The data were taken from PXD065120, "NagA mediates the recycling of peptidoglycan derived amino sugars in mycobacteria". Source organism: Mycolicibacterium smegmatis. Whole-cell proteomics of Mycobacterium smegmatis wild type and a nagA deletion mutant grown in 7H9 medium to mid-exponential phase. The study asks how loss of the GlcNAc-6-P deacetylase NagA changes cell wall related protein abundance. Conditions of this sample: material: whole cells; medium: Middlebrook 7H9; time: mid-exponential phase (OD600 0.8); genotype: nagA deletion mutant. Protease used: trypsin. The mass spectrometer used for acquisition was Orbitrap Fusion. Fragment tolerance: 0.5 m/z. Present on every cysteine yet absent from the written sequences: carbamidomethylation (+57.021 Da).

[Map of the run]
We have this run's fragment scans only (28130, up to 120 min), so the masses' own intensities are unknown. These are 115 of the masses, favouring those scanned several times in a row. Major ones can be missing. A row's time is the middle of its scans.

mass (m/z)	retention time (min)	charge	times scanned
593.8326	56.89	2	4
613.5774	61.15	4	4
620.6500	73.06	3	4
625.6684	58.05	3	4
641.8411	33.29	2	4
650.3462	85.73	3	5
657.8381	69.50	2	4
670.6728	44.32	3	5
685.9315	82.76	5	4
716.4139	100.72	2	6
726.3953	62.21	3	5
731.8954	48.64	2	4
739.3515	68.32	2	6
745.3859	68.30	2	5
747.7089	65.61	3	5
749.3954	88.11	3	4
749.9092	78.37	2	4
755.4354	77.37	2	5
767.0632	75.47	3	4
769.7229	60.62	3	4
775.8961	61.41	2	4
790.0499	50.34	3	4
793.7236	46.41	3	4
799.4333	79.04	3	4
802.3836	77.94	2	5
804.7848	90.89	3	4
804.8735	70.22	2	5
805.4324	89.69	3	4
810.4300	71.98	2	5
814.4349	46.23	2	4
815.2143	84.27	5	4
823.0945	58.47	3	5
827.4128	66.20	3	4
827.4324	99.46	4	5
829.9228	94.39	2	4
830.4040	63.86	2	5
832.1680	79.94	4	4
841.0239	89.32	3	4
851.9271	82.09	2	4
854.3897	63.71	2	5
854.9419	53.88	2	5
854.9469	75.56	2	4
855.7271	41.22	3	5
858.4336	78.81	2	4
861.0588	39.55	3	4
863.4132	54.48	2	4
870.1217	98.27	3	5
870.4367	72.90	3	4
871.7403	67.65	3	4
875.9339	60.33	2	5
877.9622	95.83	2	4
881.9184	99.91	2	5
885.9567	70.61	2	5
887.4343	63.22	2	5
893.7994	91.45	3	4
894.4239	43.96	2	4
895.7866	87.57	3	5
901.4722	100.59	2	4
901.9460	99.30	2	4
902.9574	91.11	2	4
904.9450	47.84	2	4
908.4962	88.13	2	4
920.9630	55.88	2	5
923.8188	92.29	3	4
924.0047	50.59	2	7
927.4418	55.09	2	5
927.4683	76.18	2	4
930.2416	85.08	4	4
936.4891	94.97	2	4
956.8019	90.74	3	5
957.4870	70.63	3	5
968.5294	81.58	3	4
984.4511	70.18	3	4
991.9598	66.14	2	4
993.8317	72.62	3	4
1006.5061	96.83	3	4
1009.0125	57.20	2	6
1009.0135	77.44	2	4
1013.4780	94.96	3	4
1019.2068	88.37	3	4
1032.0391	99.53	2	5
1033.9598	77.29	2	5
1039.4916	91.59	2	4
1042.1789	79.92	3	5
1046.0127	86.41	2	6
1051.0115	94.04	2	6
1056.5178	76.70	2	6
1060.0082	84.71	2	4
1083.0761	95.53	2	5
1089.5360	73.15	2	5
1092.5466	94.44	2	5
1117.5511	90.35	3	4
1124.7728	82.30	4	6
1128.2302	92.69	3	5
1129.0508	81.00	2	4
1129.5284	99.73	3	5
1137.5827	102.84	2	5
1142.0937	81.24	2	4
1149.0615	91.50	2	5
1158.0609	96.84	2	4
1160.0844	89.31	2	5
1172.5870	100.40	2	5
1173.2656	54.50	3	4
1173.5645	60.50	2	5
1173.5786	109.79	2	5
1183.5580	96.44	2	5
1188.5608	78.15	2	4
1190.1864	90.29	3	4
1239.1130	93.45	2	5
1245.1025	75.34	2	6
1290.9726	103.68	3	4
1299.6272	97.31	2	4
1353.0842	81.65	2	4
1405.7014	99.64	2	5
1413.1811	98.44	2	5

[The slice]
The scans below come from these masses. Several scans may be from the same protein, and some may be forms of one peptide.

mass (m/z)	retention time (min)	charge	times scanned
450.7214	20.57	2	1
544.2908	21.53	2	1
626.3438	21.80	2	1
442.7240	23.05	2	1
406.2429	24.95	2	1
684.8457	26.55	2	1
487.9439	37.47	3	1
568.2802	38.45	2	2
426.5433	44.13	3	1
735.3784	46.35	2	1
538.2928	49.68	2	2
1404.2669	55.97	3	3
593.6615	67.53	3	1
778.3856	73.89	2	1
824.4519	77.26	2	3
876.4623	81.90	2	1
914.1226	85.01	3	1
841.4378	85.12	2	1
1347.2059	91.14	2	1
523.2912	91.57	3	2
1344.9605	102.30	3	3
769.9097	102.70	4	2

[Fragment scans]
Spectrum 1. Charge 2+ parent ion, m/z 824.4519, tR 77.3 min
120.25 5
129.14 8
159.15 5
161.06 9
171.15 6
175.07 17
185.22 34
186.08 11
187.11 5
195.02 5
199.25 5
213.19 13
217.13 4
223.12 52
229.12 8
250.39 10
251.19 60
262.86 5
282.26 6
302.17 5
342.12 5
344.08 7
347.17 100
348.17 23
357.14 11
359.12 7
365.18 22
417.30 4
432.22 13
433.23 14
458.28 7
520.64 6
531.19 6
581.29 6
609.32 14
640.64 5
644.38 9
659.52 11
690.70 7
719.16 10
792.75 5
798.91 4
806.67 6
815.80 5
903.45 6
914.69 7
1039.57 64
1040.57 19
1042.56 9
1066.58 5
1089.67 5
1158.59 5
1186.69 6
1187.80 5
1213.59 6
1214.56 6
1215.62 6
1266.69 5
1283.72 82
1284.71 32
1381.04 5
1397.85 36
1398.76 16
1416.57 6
Peak annotations:
y1	175.07
a2	223.12
y2-NH3	229.12
b2	251.19
b3-H2O	347.17
y3	359.12
b3	365.18
y4	458.28
a5	581.29
b5	609.32
y6	644.38
y10	1039.57
y10 iso1	1040.57
y11	1186.69
y11 iso1	1187.80
y12-NH3	1266.69
y12	1283.72
y12 iso1	1284.71
y13	1397.85
y13 iso1	1398.76
Possible identities:
1) HLNPFPANLGEVLAR [0.99]

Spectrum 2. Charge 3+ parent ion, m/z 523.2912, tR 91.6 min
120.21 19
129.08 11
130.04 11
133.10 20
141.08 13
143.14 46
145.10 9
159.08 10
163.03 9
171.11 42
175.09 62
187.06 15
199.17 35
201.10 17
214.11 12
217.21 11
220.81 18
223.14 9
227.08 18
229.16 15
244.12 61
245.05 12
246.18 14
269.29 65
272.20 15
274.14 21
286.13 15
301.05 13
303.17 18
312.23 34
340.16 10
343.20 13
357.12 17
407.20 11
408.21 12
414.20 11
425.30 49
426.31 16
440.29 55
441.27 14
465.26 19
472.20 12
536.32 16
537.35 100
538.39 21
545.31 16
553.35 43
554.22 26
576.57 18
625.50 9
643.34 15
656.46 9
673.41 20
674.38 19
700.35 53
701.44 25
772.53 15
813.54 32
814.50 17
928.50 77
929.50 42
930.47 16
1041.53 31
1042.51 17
Peak annotations:
F immonium	120.21
a2	143.14
b2	171.11
y1	175.09
y2	312.23
y6++ or y3-H2O	407.20
y3-NH3	408.21
y3	425.30
y3 iso1	426.31
y4-NH3	536.32
y4	553.35
y5	700.35
y5 iso1	701.44
y6	813.54
y6 iso1	814.50
y7	928.50
y7 iso1	929.50
y8	1041.53
y8 iso1	1042.51
Possible identities:
1) LGLDQIDLFQLHR [0.99]

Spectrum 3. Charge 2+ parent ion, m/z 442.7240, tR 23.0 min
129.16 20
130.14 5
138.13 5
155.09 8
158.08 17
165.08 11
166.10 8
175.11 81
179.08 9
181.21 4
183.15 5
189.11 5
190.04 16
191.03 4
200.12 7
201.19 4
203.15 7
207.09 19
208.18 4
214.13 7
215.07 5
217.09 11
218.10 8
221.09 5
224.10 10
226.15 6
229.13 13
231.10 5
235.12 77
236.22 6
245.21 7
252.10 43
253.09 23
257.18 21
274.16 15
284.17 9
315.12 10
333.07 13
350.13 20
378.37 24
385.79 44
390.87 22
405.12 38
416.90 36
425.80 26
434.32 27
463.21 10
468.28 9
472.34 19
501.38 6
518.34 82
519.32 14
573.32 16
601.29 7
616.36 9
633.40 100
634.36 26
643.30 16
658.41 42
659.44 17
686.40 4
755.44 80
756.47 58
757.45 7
Peak annotations:
y1-NH3	158.08
y1	175.11
a2	224.10
b2-NH3	235.12
b2	252.10
y2-NH3	257.18
y2	274.16
b3-NH3	350.13
y6++	385.79
y3	405.12
b4-NH3	463.21
y4	518.34
y4 iso1	519.32
y5	633.40
y5 iso1	634.36
Possible identities:
1) NHDLMVR [0.99]

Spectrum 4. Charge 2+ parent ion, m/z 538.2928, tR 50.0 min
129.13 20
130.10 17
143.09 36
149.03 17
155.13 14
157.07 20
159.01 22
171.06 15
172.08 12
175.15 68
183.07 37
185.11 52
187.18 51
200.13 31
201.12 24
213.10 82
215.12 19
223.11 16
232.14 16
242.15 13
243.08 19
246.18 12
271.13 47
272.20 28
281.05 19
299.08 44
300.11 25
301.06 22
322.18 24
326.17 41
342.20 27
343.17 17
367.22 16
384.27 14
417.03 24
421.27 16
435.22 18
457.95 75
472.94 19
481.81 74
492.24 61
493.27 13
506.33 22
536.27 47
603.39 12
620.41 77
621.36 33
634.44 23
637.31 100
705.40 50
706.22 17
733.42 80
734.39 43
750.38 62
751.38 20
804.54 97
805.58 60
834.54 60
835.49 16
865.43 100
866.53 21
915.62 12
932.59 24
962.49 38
Peak annotations:
y1-H2O	157.07
y1	175.15
a2	183.07
y2	272.20
b3	326.17
b4-H2O	421.27
y3	435.22
y8++	481.81
y4	536.27
y5	637.31
y6	750.38
y6 iso1	751.38
b7	804.54
b7 iso1	805.58
y7	865.43
y7 iso1	866.53
y8	962.49
Possible identities:
1) IPDITTYPR [0.99]

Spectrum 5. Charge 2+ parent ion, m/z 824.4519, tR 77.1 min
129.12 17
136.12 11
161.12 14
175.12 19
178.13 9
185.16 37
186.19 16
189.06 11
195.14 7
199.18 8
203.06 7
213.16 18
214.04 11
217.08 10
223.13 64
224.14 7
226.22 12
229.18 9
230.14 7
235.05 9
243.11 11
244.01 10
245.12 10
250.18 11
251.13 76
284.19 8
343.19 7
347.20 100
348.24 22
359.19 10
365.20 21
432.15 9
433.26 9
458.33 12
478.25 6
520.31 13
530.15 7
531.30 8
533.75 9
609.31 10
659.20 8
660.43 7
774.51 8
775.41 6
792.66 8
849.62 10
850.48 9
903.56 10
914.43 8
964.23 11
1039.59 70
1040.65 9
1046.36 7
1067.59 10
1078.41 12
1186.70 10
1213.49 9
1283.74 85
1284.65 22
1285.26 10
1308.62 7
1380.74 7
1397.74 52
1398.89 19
The same precursor as scan 1 and at about the same time. The peaks in common include that scan's b5, y1, y3, y4, y10, y11, y12 and y13.
Peak annotations:
y1	175.12
a2	223.13
y2-NH3	229.18
b2	251.13
b3-H2O	347.20
y3	359.19
b3	365.20
y4	458.33
y10++	520.31
b10++	531.30
b5	609.31
y10	1039.59
y10 iso1	1040.65
y11	1186.70
y12	1283.74
y12 iso1	1284.65
y13-NH3	1380.74
y13	1397.74
y13 iso1	1398.89
Possible identities:
1) HLNPFPANLGEVLAR [0.99]

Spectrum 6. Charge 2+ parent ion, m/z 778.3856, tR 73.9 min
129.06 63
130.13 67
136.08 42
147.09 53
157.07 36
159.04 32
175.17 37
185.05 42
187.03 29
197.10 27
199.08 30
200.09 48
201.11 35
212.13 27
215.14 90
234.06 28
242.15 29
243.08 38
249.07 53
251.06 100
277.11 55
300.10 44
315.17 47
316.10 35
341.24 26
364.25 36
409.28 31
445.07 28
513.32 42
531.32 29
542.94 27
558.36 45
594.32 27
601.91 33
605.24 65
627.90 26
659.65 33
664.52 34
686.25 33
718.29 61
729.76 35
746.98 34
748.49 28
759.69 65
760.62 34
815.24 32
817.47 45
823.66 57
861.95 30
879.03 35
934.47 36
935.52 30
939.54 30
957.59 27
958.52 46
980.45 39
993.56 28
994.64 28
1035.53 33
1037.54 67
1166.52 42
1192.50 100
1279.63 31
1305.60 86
Peak annotations:
y1-H2O	129.06
Y immonium	136.08
y1	147.09
y2-H2O	200.09
a2	249.07
b2	277.11
y8++	409.28
y6	605.24
y7	718.29
y8	817.47
y9	980.45
y10	1037.54
y11	1166.52
y12	1279.63
Possible identities:
1) EFLEGYVIGQDSAK [0.99]

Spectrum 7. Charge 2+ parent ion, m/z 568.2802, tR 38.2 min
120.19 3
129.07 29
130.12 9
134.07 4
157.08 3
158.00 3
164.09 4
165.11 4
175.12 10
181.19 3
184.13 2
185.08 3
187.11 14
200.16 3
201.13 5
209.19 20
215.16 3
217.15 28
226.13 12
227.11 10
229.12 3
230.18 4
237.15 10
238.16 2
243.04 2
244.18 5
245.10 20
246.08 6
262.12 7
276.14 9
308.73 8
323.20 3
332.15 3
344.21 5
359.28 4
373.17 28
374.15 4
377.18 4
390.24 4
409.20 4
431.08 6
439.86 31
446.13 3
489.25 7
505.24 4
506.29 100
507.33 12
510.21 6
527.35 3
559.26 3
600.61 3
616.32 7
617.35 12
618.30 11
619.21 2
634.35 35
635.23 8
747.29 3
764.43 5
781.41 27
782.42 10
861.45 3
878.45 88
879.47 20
Peak annotations:
F immonium	120.19
b2	129.07
y1-H2O	157.08
y1	175.12
y2-NH3	229.12
a3	230.18
y3	409.20
y7++	439.86
y4-NH3	489.25
y4	506.29
y4 iso1	507.33
precursor-H2O++	559.26
y5-H2O	616.32
y5-NH3	617.35
y5	634.35
y5 iso1	635.23
y6-NH3	764.43
y6	781.41
y6 iso1	782.42
y7-NH3	861.45
y7	878.45
y7 iso1	879.47
Possible identities:
1) AGEPFQPYAR [0.99]

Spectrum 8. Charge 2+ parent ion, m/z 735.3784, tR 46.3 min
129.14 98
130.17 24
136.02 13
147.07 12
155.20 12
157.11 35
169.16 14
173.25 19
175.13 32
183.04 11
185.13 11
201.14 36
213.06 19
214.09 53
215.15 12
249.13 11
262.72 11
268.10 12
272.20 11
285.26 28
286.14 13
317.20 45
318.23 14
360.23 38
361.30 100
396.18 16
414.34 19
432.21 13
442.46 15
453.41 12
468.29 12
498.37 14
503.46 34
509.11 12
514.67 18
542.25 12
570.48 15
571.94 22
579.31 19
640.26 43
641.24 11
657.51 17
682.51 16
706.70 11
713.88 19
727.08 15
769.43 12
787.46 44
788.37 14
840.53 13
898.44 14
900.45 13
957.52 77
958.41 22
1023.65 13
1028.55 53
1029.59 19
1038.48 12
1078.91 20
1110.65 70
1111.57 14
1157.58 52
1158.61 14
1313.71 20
Peak annotations:
a2	129.14
b2	157.11
y1	175.13
b3	214.09
a4	285.26
y3	317.20
y4	432.21
y5	503.46
y11-H2O++ or b7	570.48
y11++	579.31
y6	640.26
y6 iso1	641.24
y13++	657.51
y7-H2O	769.43
y7	787.46
y7 iso1	788.37
y8	900.45
y9	957.52
y9 iso1	958.41
y10	1028.55
y10 iso1	1029.59
b11	1038.48
y11	1157.58
y11 iso1	1158.61
y13	1313.71
Possible identities:
1) GVGVEAGLFHADAAR [0.99]

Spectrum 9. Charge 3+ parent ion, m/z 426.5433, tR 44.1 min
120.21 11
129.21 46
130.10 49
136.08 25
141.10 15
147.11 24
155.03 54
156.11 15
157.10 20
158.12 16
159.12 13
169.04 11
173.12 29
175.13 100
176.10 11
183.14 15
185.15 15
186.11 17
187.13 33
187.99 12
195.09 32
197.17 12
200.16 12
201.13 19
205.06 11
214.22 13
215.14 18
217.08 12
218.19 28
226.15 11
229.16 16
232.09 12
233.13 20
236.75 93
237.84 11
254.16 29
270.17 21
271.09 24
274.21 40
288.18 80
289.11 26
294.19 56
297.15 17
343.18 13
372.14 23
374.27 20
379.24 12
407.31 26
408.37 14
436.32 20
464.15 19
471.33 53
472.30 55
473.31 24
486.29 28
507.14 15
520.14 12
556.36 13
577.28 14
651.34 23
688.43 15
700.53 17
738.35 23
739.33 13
Peak annotations:
a2	147.11
b2-H2O or y1-H2O	157.10
y1 or b2	175.13
b4	374.27
y3	464.15
y4	577.28
Possible identities:
1) SSQAVLDICER [0.90]

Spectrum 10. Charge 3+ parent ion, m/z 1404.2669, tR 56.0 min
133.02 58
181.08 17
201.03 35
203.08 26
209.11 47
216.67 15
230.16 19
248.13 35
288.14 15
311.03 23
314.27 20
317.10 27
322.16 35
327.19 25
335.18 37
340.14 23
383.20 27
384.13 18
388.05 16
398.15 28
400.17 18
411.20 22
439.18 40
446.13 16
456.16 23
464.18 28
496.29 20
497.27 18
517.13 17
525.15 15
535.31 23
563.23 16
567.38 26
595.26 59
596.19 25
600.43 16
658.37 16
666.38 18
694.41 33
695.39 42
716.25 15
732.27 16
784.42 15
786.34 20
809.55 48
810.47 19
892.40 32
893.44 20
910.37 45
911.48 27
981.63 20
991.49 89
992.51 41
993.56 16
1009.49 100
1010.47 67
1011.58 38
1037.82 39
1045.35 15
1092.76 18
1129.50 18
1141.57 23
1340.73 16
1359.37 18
Peak annotations: none made
Possible identities: none found

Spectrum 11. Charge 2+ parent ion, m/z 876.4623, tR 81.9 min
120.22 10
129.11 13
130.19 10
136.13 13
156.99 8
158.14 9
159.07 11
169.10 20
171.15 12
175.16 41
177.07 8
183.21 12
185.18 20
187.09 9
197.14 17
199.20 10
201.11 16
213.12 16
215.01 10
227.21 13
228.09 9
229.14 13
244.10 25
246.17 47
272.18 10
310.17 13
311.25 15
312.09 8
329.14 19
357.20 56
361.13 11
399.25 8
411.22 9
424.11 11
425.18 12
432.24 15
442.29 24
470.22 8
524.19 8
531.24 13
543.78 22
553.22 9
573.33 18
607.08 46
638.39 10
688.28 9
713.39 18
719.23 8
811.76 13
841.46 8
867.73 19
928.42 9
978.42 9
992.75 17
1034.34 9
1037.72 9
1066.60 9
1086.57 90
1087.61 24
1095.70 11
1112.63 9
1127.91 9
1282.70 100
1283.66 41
Peak annotations:
y1-NH3	158.14
b2	171.15
y1	175.16
y2-NH3	229.14
y2	246.17
a4	329.14
b4	357.20
y3	361.13
a5	442.29
b5	470.22
y10++	543.78
y5	573.33
a7	638.39
y6	688.28
precursor-H2O++	867.73
y10	1086.57
y10 iso1	1087.61
y12	1282.70
y12 iso1	1283.66
Possible identities:
1) IGADLPVPETADVIDAR [0.99]

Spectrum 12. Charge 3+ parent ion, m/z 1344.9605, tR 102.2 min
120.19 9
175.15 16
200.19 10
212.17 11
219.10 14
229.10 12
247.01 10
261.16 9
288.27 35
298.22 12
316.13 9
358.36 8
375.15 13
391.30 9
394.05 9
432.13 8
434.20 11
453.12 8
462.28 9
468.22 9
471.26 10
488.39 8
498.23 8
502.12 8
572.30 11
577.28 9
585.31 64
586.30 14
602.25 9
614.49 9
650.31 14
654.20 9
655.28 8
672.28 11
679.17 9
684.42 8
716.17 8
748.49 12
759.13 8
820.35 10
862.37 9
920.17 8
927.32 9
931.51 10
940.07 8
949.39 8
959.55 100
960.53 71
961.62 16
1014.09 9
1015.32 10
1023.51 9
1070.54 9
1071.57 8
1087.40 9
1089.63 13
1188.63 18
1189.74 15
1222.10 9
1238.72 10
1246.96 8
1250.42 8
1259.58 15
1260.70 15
Peak annotations:
F immonium	120.19
y1	175.15
b2	219.10
y2	288.27
b4	391.30
y4-NH3	471.26
y4	488.39
y5	585.31
y5 iso1	586.30
b7	650.31
y6	748.49
b9-H2O	820.35
y7	862.37
b10-NH3	949.39
y8	959.55
y8 iso1	960.53
y28+++	1023.51
y9-NH3	1070.54
y10	1188.63
y11	1259.58
Possible identities:
1) FAGDSGDGMQLTGDRFTSEAALFGNDLATQPNYPAEIR [0.90]

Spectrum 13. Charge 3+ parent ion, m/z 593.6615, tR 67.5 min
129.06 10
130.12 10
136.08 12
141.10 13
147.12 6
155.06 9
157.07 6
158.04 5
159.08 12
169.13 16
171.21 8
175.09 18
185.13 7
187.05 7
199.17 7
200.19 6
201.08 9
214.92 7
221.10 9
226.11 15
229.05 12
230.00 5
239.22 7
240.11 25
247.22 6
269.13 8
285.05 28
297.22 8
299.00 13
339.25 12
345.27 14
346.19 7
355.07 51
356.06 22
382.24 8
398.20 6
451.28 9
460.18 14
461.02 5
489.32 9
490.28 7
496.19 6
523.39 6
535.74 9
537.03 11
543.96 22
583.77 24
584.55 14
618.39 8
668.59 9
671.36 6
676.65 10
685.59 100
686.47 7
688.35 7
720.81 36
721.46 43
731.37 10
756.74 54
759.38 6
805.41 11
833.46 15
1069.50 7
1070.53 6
Peak annotations:
Y immonium	136.08
y1-H2O	157.07
W immonium	159.08
b2	171.21
y1	175.09
y3++	226.11
a3	240.11
b4	339.25
a5	382.24
y3	451.28
y14+++	537.03
y9++	543.96
y11++	685.59
y12++	720.81
y13++	756.74
y14++	805.41
y6 or y15++	833.46
Possible identities:
1) LGPAAWPPVGRPEYLR [0.99]

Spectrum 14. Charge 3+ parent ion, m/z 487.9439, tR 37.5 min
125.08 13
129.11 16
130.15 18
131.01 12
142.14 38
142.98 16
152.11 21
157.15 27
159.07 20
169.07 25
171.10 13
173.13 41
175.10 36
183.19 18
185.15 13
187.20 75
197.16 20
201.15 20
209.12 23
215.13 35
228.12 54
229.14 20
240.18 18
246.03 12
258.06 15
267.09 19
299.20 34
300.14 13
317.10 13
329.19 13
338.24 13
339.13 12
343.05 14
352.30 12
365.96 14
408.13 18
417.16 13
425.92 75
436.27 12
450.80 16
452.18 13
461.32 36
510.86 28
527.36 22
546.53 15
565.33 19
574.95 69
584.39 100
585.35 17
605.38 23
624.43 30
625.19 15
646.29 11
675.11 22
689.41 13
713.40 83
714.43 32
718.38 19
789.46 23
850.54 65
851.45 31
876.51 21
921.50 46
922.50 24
Peak annotations:
y1-H2O	157.15
y3++	159.07
y1	175.10
a2	187.20
b2-H2O	197.16
b2	215.13
y2-H2O	228.12
y2	246.03
y3-H2O	299.20
y3	317.10
y8++	425.92
y9++	461.32
y10++	510.86
y5	527.36
y11++	546.53
y12++	574.95
y6	584.39
y6 iso1	585.35
y13++	624.43
y14++	675.11
y7	713.40
y7 iso1	714.43
y8	850.54
y8 iso1	851.45
y9	921.50
y9 iso1	922.50
Possible identities:
1) LTVGAVAHEGPIAAR [0.99]

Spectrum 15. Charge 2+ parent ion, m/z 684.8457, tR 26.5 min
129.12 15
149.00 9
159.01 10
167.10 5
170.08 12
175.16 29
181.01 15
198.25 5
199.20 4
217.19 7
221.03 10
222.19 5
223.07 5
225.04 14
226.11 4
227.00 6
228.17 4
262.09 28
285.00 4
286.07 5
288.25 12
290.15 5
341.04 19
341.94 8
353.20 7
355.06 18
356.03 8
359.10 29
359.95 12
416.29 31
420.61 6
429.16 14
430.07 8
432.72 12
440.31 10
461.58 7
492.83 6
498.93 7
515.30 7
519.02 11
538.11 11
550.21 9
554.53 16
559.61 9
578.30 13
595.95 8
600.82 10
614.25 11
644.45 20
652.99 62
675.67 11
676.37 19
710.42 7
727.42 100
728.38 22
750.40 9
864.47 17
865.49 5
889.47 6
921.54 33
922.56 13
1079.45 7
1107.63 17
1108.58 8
Peak annotations:
W immonium	159.01
y1	175.16
b2	262.09
y2	288.25
y3	416.29
y7++	432.72
y9++	554.53
a5	614.25
precursor-H2O++	675.67
y6-NH3	710.42
y6	727.42
y6 iso1	728.38
y7	864.47
y7 iso1	865.49
y8	921.54
y8 iso1	922.56
y9	1107.63
y9 iso1	1108.58
Possible identities:
1) NM[+15.9949]WGHPVDKLR [0.99]

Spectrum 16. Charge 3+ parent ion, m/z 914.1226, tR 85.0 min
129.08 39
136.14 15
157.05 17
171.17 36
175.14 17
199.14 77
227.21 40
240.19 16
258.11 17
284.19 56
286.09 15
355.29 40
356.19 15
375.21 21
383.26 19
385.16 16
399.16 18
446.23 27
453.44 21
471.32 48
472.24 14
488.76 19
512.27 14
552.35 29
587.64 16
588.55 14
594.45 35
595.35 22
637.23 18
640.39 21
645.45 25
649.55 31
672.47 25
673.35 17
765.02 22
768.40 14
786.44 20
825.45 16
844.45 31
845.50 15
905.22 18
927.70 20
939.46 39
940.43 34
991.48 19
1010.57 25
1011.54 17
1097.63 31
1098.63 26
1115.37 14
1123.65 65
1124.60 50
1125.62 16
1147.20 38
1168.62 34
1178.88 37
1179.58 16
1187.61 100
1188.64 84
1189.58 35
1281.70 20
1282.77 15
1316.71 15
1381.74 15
Peak annotations:
y1-H2O	129.08
y2-NH3	258.11
b3	284.19
b4	385.16
y4	471.32
y4 iso1	472.24
b12++	645.45
y7	768.40
y8	825.45
y20++	927.70
y10	939.46
y11	1010.57
y11 iso1	1011.54
y12	1097.63
y12 iso1	1098.63
y13	1168.62
y24++	1178.88
y14	1281.70
y14 iso1	1282.77
Possible identities:
1) GEPTPEEM[+15.9949]AALM[+15.9949]AVLASAGGGPAEPVKK [0.90]

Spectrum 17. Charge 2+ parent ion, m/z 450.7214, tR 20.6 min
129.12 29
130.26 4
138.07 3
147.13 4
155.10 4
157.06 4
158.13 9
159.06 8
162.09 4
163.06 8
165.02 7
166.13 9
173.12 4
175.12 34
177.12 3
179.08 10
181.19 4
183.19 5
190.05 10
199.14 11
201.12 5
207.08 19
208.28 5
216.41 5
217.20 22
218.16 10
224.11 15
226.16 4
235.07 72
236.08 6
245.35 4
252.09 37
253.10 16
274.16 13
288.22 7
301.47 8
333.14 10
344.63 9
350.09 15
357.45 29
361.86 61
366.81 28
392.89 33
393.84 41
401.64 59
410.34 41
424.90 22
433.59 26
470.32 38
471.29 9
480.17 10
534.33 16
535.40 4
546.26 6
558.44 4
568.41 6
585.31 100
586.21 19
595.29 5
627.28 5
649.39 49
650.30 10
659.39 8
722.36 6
Against scan 3, this peptide measures about 15.99 Da heavier. Shared peaks include scan 3's b2, y1 and y2. Moved by the same mass, divided by the ion's charge: scan 3's y4 to 534.33, y5 to 649.39, y6++ to 393.84.
Peak annotations:
y1-H2O	157.06
y1-NH3	158.13
y1	175.12
a2	224.11
b2-NH3	235.07
b2	252.09
y2	274.16
b3-NH3	350.09
y6++	393.84
b4	480.17
y4	534.33
y4 iso1	535.40
b5	627.28
y5	649.39
y5 iso1	650.30
Possible identities:
1) NHDLM[+15.9949]VR [0.99]

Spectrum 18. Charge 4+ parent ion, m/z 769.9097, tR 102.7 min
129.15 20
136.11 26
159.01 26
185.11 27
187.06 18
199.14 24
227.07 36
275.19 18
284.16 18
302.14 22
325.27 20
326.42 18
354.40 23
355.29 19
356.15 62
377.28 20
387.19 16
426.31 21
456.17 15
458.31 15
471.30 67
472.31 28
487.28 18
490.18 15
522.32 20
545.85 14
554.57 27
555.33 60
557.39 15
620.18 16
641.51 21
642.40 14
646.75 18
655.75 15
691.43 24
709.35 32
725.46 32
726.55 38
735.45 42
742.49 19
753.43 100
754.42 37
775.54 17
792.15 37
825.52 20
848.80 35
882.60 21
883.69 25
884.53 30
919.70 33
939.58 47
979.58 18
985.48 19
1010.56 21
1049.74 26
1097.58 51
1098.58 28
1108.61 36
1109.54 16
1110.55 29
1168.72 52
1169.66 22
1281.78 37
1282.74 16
Compared with scan 16, the neutral mass is about 336.26 Da heavier. The peaks in common include scan 16's y4, y8, y10, y11, y12, y13 and y14.
Peak annotations:
y1-H2O	129.15
b3++ or a2	185.11
y2	275.19
b7++	377.28
b4	426.31
y4	471.30
y4 iso1	472.31
b5	555.33
y14++	641.51
b12++	655.75
a7	725.46
y16++	726.55
b7-H2O	735.45
b7	753.43
b7 iso1	754.42
y24+++	775.54
y17++	792.15
y8	825.52
y18++ or b16++	848.80
y9	882.60
y20++	919.70
y10	939.58
b9	979.58
y21++	985.48
y11	1010.56
y22++	1049.74
y12	1097.58
y12 iso1	1098.58
b10	1108.61
b10 iso1	1109.54
y13	1168.72
y13 iso1	1169.66
y14	1281.78
y14 iso1	1282.74
Possible identities:
1) VLRGEPTPEEMAALMAVLASAGGGPAEPVKK [0.99]

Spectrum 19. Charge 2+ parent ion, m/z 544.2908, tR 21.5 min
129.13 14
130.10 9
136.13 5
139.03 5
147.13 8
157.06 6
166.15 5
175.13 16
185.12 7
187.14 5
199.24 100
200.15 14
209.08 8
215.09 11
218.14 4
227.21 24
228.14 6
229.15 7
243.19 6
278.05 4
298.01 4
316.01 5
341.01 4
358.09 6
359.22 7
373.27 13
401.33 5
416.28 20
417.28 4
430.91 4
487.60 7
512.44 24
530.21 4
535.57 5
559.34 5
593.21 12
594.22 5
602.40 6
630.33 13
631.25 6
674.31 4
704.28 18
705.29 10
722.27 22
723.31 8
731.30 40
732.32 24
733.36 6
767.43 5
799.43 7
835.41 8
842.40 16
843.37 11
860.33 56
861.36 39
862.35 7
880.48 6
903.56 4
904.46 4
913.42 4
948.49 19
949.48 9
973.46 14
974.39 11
Peak annotations:
y1-H2O	157.06
y1	175.13
y2-NH3	229.15
b3	341.01
b8	842.40
b8 iso1	843.37
y8	860.33
y8 iso1	861.36
b9	913.42
Possible identities:
1) VQLSADEVAR [0.45]
2) IAAQATVEER [0.05]

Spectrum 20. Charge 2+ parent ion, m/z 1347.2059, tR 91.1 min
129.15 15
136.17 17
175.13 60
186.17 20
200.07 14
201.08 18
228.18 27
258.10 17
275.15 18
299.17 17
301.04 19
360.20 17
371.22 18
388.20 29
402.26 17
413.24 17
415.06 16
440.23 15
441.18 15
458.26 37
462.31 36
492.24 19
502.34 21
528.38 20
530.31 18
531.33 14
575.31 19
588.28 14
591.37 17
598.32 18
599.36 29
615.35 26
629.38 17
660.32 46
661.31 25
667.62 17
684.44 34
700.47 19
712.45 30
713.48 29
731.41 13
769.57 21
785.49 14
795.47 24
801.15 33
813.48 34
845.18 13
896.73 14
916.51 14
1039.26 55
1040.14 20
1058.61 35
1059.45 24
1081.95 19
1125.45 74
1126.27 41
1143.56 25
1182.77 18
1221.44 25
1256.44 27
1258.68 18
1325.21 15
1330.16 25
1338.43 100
Peak annotations:
Y immonium	136.17
y1	175.13
y3-H2O	440.23
y3	458.26
b5	575.31
a6	684.44
b6	712.45
y6	731.41
a7	785.49
b7-H2O	795.47
b7	813.48
y8	916.51
y11	1143.56
y12	1258.68
precursor-H2O++	1338.43
Possible identities:
1) IAINYHTPVIILSDGAVANGSEPWR [0.90]

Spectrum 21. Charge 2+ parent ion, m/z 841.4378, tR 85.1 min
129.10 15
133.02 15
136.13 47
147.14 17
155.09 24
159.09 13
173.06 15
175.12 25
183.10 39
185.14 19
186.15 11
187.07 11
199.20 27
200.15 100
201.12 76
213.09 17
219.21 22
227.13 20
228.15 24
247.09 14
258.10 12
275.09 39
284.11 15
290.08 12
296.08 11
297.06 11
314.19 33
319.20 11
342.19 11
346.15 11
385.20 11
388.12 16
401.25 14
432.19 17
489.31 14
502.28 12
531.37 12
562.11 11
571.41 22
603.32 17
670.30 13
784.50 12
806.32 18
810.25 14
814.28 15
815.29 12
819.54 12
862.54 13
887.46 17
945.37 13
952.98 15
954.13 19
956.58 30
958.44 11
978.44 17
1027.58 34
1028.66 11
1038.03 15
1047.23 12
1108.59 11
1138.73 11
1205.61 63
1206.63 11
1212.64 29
Peak annotations:
y1-H2O	129.10
Y immonium	136.13
y1	147.14
a2	173.06
b2-H2O	183.10
b3	314.19
y3	319.20
y4	432.19
y5	531.37
y11++	603.32
y10	1108.59
y11	1205.61
y11 iso1	1206.63
Possible identities:
1) EALYPYADDIVIATK [0.99]

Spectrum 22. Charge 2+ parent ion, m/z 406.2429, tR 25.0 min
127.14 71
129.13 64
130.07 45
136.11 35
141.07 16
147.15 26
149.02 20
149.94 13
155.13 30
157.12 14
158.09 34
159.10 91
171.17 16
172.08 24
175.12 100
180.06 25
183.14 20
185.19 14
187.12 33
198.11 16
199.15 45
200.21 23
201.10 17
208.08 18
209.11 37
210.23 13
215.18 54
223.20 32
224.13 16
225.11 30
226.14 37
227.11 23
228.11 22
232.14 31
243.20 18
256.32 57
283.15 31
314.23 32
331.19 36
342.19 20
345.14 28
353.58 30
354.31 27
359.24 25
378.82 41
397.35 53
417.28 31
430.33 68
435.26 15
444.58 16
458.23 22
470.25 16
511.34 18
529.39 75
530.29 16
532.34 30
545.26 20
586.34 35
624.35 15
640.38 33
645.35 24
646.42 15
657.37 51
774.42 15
Peak annotations:
y1-H2O	157.12
y1	175.12
a2	198.11
b2-H2O	208.08
b2-NH3	209.11
b2	226.14
b3	283.15
y3-NH3 or y7++	342.19
b4	354.31
y3	359.24
precursor-H2O++	397.35
b5-H2O	435.26
y4	458.23
y5	529.39
y5 iso1	530.29
y6	586.34
Possible identities:
1) QPGAVLAR [0.90]

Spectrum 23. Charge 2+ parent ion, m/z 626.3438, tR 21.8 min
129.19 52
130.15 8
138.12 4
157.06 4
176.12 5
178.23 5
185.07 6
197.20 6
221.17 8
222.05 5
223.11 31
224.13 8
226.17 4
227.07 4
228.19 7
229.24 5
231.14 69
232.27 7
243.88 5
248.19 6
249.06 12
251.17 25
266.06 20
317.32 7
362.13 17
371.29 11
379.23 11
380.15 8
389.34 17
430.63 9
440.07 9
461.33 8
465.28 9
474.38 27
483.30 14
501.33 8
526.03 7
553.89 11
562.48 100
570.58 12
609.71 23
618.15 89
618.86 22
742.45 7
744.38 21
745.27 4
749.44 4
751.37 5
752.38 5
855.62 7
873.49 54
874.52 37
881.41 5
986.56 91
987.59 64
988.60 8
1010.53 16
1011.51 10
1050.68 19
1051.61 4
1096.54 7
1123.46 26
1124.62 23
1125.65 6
Peak annotations:
y1-H2O	157.06
y2-H2O	228.19
b2-H2O	248.19
b2-NH3	249.06
y5++	251.17
b2	266.06
y3	317.32
b3-NH3	362.13
y4-NH3	371.29
b3	379.23
y5-H2O	483.30
y5	501.33
y10++	562.48
precursor-NH3++	618.15
y7	744.38
y7 iso1	745.27
b6	751.37
y8	873.49
y8 iso1	874.52
y9	986.56
y9 iso1	987.59
y10	1123.46
y10 iso1	1124.62
Possible identities:
1) KHLEENLAAAR [0.99]

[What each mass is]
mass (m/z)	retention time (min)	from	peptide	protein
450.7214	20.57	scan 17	NHDLM[+15.9949]VR	Pyruvate synthase (A0R171)
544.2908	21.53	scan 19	VQLSADEVAR (only a guess)	Aldo/keto reductase (I7GBI2), if the peptide is right
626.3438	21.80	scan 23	KHLEENLAAAR	Aldo/keto reductase (I7GBI2)
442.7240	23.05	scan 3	NHDLMVR	Pyruvate synthase (A0R171)
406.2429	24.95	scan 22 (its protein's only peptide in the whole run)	QPGAVLAR	ydiU (rests on one peptide)
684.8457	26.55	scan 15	NM[+15.9949]WGHPVDKLR	Acetyl-/propionyl-coenzyme A carboxylase AccE5 (I7F9I8)
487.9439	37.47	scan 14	LTVGAVAHEGPIAAR	pyrC
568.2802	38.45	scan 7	AGEPFQPYAR	Pyruvate synthase (A0R171)
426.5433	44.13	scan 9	SSQAVLDICER	Aldo/keto reductase (I7GBI2)
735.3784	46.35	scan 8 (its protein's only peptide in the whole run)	GVGVEAGLFHADAAR	3-keto-5-aminohexanoate cleavage enzyme (A0R3W1) (rests on one peptide)
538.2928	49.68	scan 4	IPDITTYPR	Pyruvate synthase (A0R171)
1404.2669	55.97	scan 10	unlabelled	-
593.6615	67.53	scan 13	LGPAAWPPVGRPEYLR	Aldo/keto reductase (I7GBI2)
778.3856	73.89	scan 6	EFLEGYVIGQDSAK	clpX
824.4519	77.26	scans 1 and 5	HLNPFPANLGEVLAR	Pyruvate synthase (A0R171)
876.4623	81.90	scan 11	IGADLPVPETADVIDAR	pyrC
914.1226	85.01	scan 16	GEPTPEEM[+15.9949]AALM[+15.9949]AVLASAGGGPAEPVKK	Acetyl-/propionyl-coenzyme A carboxylase AccE5 (I7F9I8)
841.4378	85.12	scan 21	EALYPYADDIVIATK	Aldo/keto reductase (I7GBI2)
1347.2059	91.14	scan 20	IAINYHTPVIILSDGAVANGSEPWR	Pyruvate synthase (A0R171)
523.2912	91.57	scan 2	LGLDQIDLFQLHR	Aldo/keto reductase (I7GBI2)
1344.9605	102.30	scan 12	FAGDSGDGMQLTGDRFTSEAALFGNDLATQPNYPAEIR	Pyruvate synthase (A0R171)
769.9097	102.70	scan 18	VLRGEPTPEEMAALMAVLASAGGGPAEPVKK	Acetyl-/propionyl-coenzyme A carboxylase AccE5 (I7F9I8)

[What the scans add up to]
- Scans 1, 3, 4, 5, 7, 12, 17 and 20: 6 peptides of Pyruvate synthase (MSMEG_4646, A0R171). These scans cover residues 23-60, 398-431, 439-448, 487-493 and 551-565 of its 651 residues.
- Scans 2, 9, 13, 21 and 23: 5 peptides of Aldo/keto reductase (MSMEI_6546, I7GBI2). These scans cover residues 122-136, 156-171, 181-193, 251-261 and 320-330 of its 349 residues. Scan 19 may belong here too.
- Scans 11 and 14: 2 peptides of Dihydroorotase (pyrC, I7GAC5). These scans cover residues 36-52 and 191-205 of its 444 residues.
- Scans 15, 16 and 18: 3 peptides of Acetyl-/propionyl-coenzyme A carboxylase AccE5 (MSMEI_1768, I7F9I8). These scans cover residues 32-62 and 65-75 of its 94 residues.